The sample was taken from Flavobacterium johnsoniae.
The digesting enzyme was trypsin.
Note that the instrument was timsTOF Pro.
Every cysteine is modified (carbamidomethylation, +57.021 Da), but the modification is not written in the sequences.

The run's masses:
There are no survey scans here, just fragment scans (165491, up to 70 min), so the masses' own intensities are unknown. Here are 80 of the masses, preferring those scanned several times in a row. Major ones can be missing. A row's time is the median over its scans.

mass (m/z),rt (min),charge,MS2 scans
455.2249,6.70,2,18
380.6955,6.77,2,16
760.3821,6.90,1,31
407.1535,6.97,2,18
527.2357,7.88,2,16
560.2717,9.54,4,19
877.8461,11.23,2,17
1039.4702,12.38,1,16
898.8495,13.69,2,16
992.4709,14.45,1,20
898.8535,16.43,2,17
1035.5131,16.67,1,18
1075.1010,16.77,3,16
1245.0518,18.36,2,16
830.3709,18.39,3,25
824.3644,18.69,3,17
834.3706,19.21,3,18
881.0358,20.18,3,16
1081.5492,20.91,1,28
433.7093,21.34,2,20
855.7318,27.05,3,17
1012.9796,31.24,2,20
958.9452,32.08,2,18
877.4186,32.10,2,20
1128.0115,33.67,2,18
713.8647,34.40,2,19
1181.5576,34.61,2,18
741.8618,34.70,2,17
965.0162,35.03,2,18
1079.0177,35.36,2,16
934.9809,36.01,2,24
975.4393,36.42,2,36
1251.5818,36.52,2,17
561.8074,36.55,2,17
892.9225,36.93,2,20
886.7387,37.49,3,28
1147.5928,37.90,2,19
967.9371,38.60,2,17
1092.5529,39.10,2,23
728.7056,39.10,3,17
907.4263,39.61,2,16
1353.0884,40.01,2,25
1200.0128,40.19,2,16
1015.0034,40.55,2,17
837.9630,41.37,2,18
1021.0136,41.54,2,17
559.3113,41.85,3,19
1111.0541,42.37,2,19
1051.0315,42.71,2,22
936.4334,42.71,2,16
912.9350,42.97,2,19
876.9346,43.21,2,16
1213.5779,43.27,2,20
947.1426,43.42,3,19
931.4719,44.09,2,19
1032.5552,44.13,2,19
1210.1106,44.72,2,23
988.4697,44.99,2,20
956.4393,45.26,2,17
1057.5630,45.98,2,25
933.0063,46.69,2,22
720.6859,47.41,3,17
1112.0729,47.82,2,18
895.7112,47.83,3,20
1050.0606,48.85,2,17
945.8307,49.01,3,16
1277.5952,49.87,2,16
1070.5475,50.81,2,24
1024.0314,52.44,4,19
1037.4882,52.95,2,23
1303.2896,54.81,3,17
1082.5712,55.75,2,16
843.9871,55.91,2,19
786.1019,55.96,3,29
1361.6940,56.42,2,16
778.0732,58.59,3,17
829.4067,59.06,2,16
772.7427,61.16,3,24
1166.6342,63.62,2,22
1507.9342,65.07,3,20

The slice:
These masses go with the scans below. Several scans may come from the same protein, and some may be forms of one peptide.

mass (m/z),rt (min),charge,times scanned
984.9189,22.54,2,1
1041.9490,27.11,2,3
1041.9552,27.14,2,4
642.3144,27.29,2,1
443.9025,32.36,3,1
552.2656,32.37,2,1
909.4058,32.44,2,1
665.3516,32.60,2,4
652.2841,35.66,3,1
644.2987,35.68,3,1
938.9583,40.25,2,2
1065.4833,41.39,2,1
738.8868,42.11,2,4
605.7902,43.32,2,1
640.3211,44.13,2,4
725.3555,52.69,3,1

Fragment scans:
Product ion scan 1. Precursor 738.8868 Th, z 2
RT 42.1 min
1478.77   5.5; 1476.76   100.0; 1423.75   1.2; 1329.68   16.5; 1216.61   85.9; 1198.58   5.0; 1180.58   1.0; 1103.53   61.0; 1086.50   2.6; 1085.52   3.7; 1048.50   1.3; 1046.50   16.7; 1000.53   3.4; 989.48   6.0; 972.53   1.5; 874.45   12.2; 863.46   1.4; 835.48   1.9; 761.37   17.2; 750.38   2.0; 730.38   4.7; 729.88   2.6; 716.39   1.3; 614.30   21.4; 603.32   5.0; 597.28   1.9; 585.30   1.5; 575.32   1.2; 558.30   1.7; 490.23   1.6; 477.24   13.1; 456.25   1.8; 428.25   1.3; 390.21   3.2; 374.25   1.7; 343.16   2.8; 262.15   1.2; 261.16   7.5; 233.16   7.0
Top hit: FLIGGDLFHSTNR 0.99
From: TonB-dependent siderophore receptor (Fjoh_4221, A5FC34)
Explained peaks:
1476.76	precursor
1216.61	y11
1103.53	y10
614.30	y5
761.37	y6
1046.50	y9
1329.68	y12
477.24	y4
874.45	y7
261.16	b2
233.16	a2
989.48	y8
603.32	b6
730.38	precursor-NH3++
1085.52	y10-H2O
1000.53	b9
390.21	y3
343.16	internal IGGD
1086.50	y10-NH3
729.88	precursor-H2O++
835.48	a8
597.28	y5-NH3
374.25	b3
585.30	b6-H2O
972.53	a9
863.46	b8
575.32	a6

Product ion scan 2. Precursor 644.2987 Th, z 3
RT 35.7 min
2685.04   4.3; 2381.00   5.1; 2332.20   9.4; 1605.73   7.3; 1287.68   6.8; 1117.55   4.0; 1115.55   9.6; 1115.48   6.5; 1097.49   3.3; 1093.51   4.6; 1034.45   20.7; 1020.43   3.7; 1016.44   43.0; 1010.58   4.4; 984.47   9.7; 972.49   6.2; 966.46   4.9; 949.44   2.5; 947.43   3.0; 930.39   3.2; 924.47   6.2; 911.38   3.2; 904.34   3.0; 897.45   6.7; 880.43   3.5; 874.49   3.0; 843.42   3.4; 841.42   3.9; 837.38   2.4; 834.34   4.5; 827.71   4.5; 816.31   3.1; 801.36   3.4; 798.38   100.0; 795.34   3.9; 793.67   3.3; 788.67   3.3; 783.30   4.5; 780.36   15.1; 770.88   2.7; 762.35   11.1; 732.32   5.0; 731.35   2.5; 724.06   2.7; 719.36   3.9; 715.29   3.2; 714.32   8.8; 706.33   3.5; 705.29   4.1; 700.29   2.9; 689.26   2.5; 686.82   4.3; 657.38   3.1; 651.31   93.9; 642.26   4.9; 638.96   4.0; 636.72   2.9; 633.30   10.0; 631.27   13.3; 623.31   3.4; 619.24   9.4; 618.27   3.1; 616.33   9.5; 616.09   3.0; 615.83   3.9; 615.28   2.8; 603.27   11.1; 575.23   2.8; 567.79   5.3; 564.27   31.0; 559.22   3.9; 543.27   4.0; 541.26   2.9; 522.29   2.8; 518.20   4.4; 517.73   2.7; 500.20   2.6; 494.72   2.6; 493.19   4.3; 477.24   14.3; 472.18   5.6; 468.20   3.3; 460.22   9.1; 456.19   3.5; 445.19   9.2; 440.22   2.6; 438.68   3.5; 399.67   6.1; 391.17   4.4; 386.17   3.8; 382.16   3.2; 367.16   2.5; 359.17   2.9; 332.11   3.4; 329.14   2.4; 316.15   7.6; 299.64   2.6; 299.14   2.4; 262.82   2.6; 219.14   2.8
Top hit: ISDEWTSQSVFSSTSNR 0.99
From: TonB-dependent siderophore receptor (Fjoh_4221, A5FC34)
Explained peaks:
798.38	y7
651.31	y6
1016.44	b9-H2O
564.27	y5
1034.45	b9
780.36	y7-H2O
477.24	y4
631.27	b5
633.30	y6-H2O
984.47	y9
445.19	b4
460.22	y4-NH3
714.32	b6-H2O
316.15	b3
897.45	y8
1115.48	b10-H2O
732.32	b6
966.46	y9-H2O
391.17	y7-NH3++
880.43	y8-NH3
332.11	internal SDE
930.39	b8-NH3
947.43	b8
359.17	y3-NH3
440.22	y8-H2O++

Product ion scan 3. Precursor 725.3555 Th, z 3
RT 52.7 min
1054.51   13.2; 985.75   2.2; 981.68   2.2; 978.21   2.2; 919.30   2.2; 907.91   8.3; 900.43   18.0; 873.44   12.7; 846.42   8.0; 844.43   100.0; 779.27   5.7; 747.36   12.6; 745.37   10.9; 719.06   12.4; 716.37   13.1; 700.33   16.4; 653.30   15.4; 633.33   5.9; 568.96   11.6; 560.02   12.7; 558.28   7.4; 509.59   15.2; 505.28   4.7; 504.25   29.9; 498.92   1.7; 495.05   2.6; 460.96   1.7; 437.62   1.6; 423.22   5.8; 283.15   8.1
Top hit: ASGLQTWFYLYPNEEISR 0.90
From: TonB-dependent siderophore receptor (Fjoh_4221, A5FC34)
Explained peaks:
844.43	y7
504.25	y8++
1054.51	b9
873.44	b8-H2O
747.36	y6
558.28	b6
633.33	y5

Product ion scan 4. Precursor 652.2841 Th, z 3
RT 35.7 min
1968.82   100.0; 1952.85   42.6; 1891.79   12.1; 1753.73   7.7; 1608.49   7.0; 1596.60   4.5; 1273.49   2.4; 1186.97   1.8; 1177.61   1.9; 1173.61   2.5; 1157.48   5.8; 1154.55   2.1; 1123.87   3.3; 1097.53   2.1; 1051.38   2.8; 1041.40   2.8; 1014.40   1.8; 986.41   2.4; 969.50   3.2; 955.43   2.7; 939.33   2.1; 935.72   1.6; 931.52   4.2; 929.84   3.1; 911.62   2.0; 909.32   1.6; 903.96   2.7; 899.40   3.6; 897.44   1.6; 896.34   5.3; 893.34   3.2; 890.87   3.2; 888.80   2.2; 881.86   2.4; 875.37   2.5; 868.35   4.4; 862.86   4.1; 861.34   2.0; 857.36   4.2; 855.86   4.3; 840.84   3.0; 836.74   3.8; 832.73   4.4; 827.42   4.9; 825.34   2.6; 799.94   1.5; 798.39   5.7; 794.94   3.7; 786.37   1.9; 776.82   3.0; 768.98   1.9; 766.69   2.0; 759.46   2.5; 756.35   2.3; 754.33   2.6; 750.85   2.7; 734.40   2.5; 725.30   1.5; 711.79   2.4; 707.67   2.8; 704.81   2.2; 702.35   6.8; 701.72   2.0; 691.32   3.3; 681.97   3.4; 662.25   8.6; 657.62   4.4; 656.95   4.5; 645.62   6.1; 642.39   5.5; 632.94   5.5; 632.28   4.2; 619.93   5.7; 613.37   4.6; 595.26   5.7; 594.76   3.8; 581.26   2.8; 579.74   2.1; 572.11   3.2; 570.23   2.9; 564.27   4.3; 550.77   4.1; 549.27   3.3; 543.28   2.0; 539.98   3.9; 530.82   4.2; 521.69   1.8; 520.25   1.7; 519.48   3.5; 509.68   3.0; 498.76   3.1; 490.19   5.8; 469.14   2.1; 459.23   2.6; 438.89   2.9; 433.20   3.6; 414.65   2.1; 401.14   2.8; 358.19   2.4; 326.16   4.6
Top hit: ISDEWTSQSVFSSTSNR plus an aluminium ion in place of three protons (+23.958 Da), site not determined 0.35
From: TonB-dependent siderophore receptor (Fjoh_4221, A5FC34), if the peptide is right
Explained peaks:
1157.48	b10
798.39	y7
326.16	y6++
564.27	y5
459.23	y4-H2O
358.19	y3-H2O
469.14	b4
897.44	y8

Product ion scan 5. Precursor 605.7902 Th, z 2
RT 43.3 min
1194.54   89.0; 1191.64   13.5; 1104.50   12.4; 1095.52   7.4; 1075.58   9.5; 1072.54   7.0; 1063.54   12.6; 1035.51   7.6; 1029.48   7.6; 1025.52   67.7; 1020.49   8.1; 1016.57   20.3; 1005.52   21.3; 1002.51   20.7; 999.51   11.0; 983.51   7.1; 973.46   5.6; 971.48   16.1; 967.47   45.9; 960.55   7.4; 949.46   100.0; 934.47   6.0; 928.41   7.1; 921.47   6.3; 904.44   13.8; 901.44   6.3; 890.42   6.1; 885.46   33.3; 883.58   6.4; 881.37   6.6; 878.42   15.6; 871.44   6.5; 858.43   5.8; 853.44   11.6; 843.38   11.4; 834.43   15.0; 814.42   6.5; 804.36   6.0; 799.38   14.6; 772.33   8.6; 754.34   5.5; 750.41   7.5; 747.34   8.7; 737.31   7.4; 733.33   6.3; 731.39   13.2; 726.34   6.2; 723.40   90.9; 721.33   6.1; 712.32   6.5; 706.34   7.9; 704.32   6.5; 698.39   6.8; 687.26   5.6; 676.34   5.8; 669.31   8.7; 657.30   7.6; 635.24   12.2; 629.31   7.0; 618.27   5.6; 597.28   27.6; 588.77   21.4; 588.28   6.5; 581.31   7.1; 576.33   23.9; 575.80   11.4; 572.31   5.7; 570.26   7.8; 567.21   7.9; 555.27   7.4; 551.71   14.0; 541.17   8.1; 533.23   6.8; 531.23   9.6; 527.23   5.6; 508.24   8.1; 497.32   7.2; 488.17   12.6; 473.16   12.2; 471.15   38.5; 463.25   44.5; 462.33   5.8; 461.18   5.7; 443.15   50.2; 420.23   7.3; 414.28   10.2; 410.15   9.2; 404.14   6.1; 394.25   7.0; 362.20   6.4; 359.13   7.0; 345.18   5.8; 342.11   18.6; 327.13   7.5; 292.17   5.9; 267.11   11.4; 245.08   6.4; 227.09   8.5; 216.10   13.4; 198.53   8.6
Top hit: WGDEFITNTK 0.99
From: TonB-dependent siderophore receptor (Fjoh_4221, A5FC34)
Explained peaks:
949.46	y8-H2O
723.40	y6
967.47	y8
463.25	y4
597.28	precursor-NH3++
576.33	y5
834.43	y7-H2O
488.17	b4
635.24	b5
359.13	b3
362.20	y3
345.18	y3-NH3

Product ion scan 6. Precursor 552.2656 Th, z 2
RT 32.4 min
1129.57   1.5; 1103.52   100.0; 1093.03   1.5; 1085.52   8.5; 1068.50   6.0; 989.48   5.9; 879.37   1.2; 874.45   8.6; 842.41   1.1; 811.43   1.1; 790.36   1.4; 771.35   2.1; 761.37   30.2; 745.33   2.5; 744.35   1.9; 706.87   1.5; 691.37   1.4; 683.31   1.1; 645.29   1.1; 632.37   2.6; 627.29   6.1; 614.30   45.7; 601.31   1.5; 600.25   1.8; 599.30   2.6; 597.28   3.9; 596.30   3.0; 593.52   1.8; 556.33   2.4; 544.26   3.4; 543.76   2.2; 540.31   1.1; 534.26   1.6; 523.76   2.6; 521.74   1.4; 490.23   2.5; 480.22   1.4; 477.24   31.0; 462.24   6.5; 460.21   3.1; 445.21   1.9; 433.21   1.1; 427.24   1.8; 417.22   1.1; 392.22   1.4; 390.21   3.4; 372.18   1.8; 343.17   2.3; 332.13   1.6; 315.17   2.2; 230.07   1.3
Relative to scan 1, this peptide measures about 373.24 Da lighter. The peaks in common include that scan's y3, y4, y5, y6, y7 and y8. Moved by the same mass: scan 1's b8 to 490.23 (b5 here), b9 to 627.29 (b6 here).
Top hit: GGDLFHSTNR 0.99
From: TonB-dependent siderophore receptor (Fjoh_4221, A5FC34)
Explained peaks:
1103.52	precursor
614.30	y5
477.24	y4
761.37	y6
874.45	y7
462.24	a5
627.29	b6
989.48	y8
597.28	y5-NH3
390.21	y3
523.76	y9++
490.23	b5
343.17	b4
315.17	a4
744.35	y6-NH3
372.18	y6-H2O++

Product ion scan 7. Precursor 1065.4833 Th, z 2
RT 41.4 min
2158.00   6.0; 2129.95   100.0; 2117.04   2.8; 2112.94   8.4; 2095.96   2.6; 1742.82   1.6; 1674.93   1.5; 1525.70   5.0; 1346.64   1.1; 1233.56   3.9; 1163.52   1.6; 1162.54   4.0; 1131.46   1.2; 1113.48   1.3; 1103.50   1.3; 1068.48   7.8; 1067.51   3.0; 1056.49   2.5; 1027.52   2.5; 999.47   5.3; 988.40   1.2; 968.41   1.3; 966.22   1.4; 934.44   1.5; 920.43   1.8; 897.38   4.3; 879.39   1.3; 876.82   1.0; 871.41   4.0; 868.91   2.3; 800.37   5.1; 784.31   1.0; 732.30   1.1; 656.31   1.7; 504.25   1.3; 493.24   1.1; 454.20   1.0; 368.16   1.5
Top hit: YETFGGEIAYQAGSYGFNR 0.99
From: TonB-dependent siderophore receptor (Fjoh_4221, A5FC34)
Explained peaks:
2129.95	precursor
999.47	y9
800.37	y7
897.38	b8
1162.54	y10
871.41	y8
1233.56	y11
1056.49	precursor-H2O++
868.91	y16++
656.31	y5
879.39	b8-H2O
1113.48	b10-H2O
1346.64	y12
493.24	y4
784.31	b7

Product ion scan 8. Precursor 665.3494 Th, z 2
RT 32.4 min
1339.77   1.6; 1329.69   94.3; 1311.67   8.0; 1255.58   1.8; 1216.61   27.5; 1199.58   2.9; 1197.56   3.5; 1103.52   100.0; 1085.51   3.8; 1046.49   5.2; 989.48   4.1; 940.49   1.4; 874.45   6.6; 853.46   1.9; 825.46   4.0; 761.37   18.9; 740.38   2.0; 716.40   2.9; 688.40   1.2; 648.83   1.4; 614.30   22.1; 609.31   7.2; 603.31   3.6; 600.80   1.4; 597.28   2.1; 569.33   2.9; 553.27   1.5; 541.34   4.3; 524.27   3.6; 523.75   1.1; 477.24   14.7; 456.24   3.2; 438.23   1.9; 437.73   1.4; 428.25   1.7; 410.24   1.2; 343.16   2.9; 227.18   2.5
Relative to scan 1, this peptide measures about 147.07 Da lighter. Shared peaks include scan 1's y4, y5, y6, y7, y8, y9, y10 and y11. Shifted by that mass: scan 1's b3 to 227.18 (b2 here), b6 to 456.24 (b5 here), b8 to 716.40 (b7 here), b9 to 853.46 (b8 here).
Top hit: LIGGDLFHSTNR 0.99
From: TonB-dependent siderophore receptor (Fjoh_4221, A5FC34)
Explained peaks:
1103.52	y10
1329.69	precursor
1216.61	y11
614.30	y5
761.37	y6
477.24	y4
874.45	y7
1046.49	y9
541.34	a6
989.48	y8
825.46	a8
1085.51	y10-H2O
456.24	b5
1199.58	y11-NH3
343.16	internal IGGD
569.33	b6
716.40	b7
227.18	b2
597.28	y5-NH3
438.23	b5-H2O
853.46	b8
428.25	a5
940.49	b9
437.73	y7++

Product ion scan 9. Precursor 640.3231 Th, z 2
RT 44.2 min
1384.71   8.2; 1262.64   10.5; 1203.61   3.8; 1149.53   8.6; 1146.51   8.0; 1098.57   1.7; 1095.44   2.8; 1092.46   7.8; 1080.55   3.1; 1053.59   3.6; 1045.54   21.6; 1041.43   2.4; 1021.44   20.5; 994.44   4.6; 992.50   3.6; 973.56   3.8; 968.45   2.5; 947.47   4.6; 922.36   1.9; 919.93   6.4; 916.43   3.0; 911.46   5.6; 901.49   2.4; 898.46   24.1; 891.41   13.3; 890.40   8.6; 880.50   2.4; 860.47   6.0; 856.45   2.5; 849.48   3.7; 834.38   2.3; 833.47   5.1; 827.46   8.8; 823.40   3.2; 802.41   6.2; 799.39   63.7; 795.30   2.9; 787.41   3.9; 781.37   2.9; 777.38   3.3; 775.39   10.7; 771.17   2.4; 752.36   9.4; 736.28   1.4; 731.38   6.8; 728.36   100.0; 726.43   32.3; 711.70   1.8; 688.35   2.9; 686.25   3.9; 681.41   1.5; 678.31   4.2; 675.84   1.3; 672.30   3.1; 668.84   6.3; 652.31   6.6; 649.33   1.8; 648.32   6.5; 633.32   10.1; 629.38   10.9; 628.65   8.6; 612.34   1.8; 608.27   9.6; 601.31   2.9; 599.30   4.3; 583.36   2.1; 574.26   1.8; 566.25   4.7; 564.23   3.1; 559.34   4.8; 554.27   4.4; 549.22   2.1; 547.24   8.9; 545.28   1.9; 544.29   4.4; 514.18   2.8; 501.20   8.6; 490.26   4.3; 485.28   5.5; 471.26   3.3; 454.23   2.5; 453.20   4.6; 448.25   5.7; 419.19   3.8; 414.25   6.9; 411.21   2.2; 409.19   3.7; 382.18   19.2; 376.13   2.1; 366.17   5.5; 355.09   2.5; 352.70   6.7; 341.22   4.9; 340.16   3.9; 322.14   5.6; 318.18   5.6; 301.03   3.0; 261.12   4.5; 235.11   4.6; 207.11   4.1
Top hit: SFFVAPSFSYK 0.99
From: TonB-dependent siderophore receptor (Fjoh_4221, A5FC34)
Explained peaks:
728.36	y6
799.39	y7
898.46	y8
1045.54	y9
382.18	b3
322.14	internal SFS
318.18	internal FVA
235.11	b2
207.11	a2
419.19	internal PSFS
649.33	b6
Probable second peptide in the scan: DHLYFVDMATPAQAALR [z=3] - b3 366.17, y7 726.43, b7 890.40, b8 1021.44

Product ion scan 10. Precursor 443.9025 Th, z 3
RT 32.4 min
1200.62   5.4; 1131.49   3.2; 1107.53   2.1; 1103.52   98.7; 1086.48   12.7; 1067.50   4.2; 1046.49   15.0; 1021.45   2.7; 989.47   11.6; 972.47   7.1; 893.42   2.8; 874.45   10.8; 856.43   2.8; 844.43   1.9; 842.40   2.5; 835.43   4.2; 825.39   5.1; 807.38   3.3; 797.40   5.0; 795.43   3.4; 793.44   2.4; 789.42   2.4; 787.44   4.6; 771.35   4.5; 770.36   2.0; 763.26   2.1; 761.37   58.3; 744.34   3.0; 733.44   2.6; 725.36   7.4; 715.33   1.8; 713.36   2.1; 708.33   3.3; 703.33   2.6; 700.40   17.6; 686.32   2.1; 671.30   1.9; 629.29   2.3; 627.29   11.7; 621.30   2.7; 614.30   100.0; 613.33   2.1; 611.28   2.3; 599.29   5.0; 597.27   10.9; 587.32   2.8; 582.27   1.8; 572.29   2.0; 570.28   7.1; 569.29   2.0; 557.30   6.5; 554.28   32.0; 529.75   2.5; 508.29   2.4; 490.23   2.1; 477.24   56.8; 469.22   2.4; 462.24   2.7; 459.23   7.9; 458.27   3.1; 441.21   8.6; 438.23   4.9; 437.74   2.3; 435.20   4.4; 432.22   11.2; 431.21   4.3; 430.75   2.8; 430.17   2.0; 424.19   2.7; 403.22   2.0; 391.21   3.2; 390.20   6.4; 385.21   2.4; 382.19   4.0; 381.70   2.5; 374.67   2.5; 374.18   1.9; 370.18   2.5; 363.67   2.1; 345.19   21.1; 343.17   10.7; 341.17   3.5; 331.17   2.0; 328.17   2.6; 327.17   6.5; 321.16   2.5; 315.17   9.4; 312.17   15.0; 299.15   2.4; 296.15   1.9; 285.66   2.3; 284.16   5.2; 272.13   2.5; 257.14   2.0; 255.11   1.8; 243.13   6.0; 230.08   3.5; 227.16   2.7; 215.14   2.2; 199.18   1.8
The same neutral mass as scan 8, at another charge and at about the same time. The peaks in common include that scan's y4, y5, y6, y7, y7++, y8, y9 and y10.
Top hit: LIGGDLFHSTNR 0.99
From: TonB-dependent siderophore receptor (Fjoh_4221, A5FC34)
Explained peaks:
614.30	y5
1103.52	y10
761.37	y6
477.24	y4
1046.49	y9
1086.48	y10-NH3
989.47	y8
597.27	y5-NH3
874.45	y7
459.23	y4-H2O
972.47	y8-NH3
390.20	y3
438.23	precursor-NH3+++
230.08	internal GGD
744.34	y6-NH3
856.43	y7-H2O
437.74	y7++
569.29	b11-H2O++
199.18	a2

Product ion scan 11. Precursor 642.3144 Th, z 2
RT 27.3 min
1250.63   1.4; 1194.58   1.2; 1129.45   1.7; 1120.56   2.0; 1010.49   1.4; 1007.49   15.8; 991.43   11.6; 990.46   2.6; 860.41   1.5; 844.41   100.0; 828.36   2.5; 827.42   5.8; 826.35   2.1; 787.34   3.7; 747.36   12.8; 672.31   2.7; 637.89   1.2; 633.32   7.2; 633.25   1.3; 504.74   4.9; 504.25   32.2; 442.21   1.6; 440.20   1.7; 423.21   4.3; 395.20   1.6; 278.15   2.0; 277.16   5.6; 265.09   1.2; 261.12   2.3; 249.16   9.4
Against scan 3, the neutral mass is about 890.43 Da lighter. Shared peaks include that scan's y5, y6, y7 and y8++.
Top hit: YLYPNEEISR 0.99
From: TonB-dependent siderophore receptor (Fjoh_4221, A5FC34)
Explained peaks:
844.41	y7
504.25	y8++
1007.49	y8
747.36	y6
249.16	a2
633.32	y5
277.16	b2
990.46	y8-NH3
261.12	internal YP
1120.56	y9

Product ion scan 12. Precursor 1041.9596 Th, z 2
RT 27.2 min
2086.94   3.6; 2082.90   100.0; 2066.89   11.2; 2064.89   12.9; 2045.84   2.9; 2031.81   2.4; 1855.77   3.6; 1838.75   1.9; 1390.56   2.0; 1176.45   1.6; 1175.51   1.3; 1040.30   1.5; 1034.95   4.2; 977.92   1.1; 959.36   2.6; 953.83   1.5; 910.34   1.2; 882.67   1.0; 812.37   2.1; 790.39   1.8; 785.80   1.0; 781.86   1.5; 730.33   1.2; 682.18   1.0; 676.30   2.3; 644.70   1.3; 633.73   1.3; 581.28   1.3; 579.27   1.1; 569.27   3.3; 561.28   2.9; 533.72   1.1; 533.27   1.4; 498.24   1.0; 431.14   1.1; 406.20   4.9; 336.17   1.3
Top hit: LNTSYNNTN[Deamidated]TFQDYGSSR 0.60; alternatively LNTSYN[Deamidated]NTNTFQDYGSSR 0.10; alternatively LNTSYNNTNTFQ[Deamidated]DYGSSR 0.05; alternatively LNTSYNN[Deamidated]TNTFQDYGSSR 0.05
From: TonB-dependent siderophore receptor (Fjoh_4221, A5FC34), if the peptide is right
Explained peaks under the best match:
406.20	y4
1855.77	y16
569.27	y5
561.28	b5-H2O
676.30	b6-NH3
812.37	y7
1838.75	y16-NH3
1175.51	y10
579.27	b5

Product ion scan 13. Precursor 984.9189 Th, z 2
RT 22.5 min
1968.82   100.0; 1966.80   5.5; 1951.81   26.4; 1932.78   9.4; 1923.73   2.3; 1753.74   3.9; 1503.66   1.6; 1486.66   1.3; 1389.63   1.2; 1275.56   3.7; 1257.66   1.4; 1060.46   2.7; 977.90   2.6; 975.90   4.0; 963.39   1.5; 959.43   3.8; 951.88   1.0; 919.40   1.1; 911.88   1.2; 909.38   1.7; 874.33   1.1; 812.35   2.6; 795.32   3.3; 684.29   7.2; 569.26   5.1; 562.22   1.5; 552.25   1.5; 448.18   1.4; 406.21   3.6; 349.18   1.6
Top hit: NTSYNNTNTFQDYGSSR 0.99
From: TonB-dependent siderophore receptor (Fjoh_4221, A5FC34)
Explained peaks:
1968.82	precursor
684.29	y6
569.26	y5
975.90	precursor-H2O++
1753.74	y15
959.43	y8
1275.56	y11
406.21	y4
795.32	b7
1060.46	y9
812.35	y7
909.38	b8
1503.66	y13
349.18	y3
562.22	b5-H2O
552.25	y5-NH3
448.18	b4-H2O
1389.63	y12
919.40	y16-NH3++

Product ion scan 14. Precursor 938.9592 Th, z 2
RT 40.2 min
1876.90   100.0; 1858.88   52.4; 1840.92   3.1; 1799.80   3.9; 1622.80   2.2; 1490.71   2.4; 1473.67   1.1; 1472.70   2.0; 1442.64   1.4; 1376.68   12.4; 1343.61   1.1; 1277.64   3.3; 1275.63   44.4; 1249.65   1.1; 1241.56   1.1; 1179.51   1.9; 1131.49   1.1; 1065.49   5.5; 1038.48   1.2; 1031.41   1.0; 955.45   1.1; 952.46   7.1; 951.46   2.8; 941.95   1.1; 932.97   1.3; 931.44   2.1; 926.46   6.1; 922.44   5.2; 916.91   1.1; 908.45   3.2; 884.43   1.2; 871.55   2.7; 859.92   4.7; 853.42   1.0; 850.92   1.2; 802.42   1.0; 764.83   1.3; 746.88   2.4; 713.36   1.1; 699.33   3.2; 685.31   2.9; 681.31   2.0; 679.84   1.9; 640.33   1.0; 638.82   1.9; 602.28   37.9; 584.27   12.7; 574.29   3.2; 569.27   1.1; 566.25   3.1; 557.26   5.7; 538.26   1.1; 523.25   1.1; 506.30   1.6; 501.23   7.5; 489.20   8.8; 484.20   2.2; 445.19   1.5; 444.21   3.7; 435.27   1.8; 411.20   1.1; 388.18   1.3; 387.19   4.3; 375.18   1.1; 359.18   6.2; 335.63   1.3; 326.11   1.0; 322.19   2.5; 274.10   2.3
Top hit: SADINTPLNDDNTALFR 0.99
From: TonB-dependent siderophore receptor (Fjoh_4221, A5FC34)
Explained peaks:
1876.90	precursor
1275.63	y11
602.28	b6
584.27	b6-H2O
1376.68	y12
501.23	b5
926.46	b9
1065.49	y9
859.92	y15++
387.19	b4
444.21	internal DINT
699.33	b7
908.45	b9-H2O
951.46	y8
322.19	y2
1490.71	y13
274.10	b3
484.20	b5-NH3
1472.70	y13-H2O
681.31	b7-H2O
679.84	y12-H2O++
435.27	y3
506.30	y4
1442.64	b14
850.92	y15-H2O++
1473.67	y13-NH3
802.42	y14++

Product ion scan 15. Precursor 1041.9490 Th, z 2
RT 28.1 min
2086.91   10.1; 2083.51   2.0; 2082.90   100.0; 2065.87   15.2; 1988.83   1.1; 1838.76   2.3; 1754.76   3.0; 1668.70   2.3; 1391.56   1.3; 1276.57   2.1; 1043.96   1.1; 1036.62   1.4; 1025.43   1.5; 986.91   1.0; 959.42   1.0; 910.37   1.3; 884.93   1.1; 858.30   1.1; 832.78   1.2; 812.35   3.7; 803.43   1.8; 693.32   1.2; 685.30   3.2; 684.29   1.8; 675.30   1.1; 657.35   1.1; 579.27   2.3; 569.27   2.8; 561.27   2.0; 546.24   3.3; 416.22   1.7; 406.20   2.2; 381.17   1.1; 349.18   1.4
Top hit: LNTSYNN[Deamidated]TNTFQDYGSSR 0.45; alternatively LNTSYNNTN[Deamidated]TFQDYGSSR 0.35; alternatively LNTSYNNTNTFQDYGSSR picked at isotope +1 0.05
From: TonB-dependent siderophore receptor (Fjoh_4221, A5FC34)
Explained peaks under the best match:
2082.90	precursor
812.35	y7
569.27	y5
579.27	b5
1838.76	y16-NH3
406.20	y4
561.27	b5-H2O
684.29	y6
416.22	b4
349.18	y3
693.32	b6
675.30	b6-H2O
959.42	y8

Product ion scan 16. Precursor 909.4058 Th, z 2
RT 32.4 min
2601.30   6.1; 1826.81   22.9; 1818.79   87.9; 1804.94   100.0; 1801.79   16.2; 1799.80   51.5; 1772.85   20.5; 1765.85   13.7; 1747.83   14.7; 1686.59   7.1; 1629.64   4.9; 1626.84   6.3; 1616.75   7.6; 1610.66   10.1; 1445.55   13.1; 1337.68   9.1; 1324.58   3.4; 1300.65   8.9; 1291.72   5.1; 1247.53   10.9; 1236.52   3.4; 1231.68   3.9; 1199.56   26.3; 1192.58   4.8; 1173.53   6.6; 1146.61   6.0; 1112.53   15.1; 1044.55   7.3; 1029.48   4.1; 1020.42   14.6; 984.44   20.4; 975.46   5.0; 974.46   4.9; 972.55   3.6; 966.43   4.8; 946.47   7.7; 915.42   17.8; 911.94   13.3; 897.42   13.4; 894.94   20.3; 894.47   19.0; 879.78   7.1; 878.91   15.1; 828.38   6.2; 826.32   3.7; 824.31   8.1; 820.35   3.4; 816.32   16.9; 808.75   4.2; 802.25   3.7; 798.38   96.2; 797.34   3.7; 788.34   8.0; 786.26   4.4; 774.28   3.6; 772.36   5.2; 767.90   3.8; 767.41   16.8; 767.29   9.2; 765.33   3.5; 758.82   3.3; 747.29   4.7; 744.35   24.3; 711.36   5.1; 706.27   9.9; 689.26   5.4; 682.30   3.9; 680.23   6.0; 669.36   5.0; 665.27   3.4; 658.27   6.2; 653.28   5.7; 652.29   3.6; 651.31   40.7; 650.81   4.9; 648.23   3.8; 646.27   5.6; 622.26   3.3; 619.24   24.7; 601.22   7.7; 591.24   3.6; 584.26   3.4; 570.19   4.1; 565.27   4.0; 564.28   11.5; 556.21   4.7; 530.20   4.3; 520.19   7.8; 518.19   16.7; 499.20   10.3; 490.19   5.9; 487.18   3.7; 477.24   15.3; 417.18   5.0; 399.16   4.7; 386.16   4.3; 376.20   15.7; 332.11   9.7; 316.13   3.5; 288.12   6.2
Compared with scan 2, the neutral mass is about 113.08 Da lighter. Shared peaks include scan 2's y4, y5, y6 and y7. Shifted by that mass: that scan's b5 to 518.19 (b4 here), b6 to 619.24 (b5 here).
Top hit: SDEWTSQSVFSSTSNR 0.99
From: TonB-dependent siderophore receptor (Fjoh_4221, A5FC34)
Explained peaks:
798.38	y7
651.31	y6
1199.56	y11
619.24	b5
816.32	b7-H2O
518.19	b4
376.20	y3
477.24	y4
1112.53	y10
1020.42	b9
897.42	y8
564.28	y5
706.27	b6
332.11	b3
601.22	b5-H2O
417.18	internal EWT
650.81	y12++
591.24	a5
1236.52	b11-H2O

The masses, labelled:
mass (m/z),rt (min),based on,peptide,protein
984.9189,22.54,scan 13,NTSYNNTNTFQDYGSSR,TonB-dependent siderophore receptor (A5FC34)
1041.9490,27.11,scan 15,LNTSYNN[Deamidated]TNTFQDYGSSR (modification uncertain),TonB-dependent siderophore receptor (A5FC34)
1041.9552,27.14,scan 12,LNTSYNNTN[Deamidated]TFQDYGSSR (uncertain),"TonB-dependent siderophore receptor (A5FC34), if the peptide is right"
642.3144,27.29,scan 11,YLYPNEEISR,TonB-dependent siderophore receptor (A5FC34)
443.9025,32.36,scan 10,LIGGDLFHSTNR,TonB-dependent siderophore receptor (A5FC34)
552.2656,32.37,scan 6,GGDLFHSTNR,TonB-dependent siderophore receptor (A5FC34)
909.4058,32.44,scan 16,SDEWTSQSVFSSTSNR,TonB-dependent siderophore receptor (A5FC34)
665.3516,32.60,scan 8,LIGGDLFHSTNR,TonB-dependent siderophore receptor (A5FC34)
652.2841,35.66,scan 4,ISDEWTSQSVFSSTSNR with an aluminium ion in place of three protons (+23.958 Da); the site is not settled (only a guess),"TonB-dependent siderophore receptor (A5FC34), if the peptide is right"
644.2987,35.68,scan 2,ISDEWTSQSVFSSTSNR,TonB-dependent siderophore receptor (A5FC34)
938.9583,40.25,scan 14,SADINTPLNDDNTALFR,TonB-dependent siderophore receptor (A5FC34)
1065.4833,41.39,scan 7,YETFGGEIAYQAGSYGFNR,TonB-dependent siderophore receptor (A5FC34)
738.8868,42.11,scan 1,FLIGGDLFHSTNR,TonB-dependent siderophore receptor (A5FC34)
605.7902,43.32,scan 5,WGDEFITNTK,TonB-dependent siderophore receptor (A5FC34)
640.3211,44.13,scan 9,SFFVAPSFSYK,TonB-dependent siderophore receptor (A5FC34)
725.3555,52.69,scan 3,ASGLQTWFYLYPNEEISR,TonB-dependent siderophore receptor (A5FC34)

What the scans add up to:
- Scans 1, 2, 3, 5, 6, 7, 8, 9, 10, 11, 13, 14, 15 and 16: 13 peptides of TonB-dependent siderophore receptor (Fjoh_4221, A5FC34). These scans cover residues 248-266, 268-313, 365-374, 386-420 and 452-464 of its 795 residues. Scans 4 and 12 may belong here too.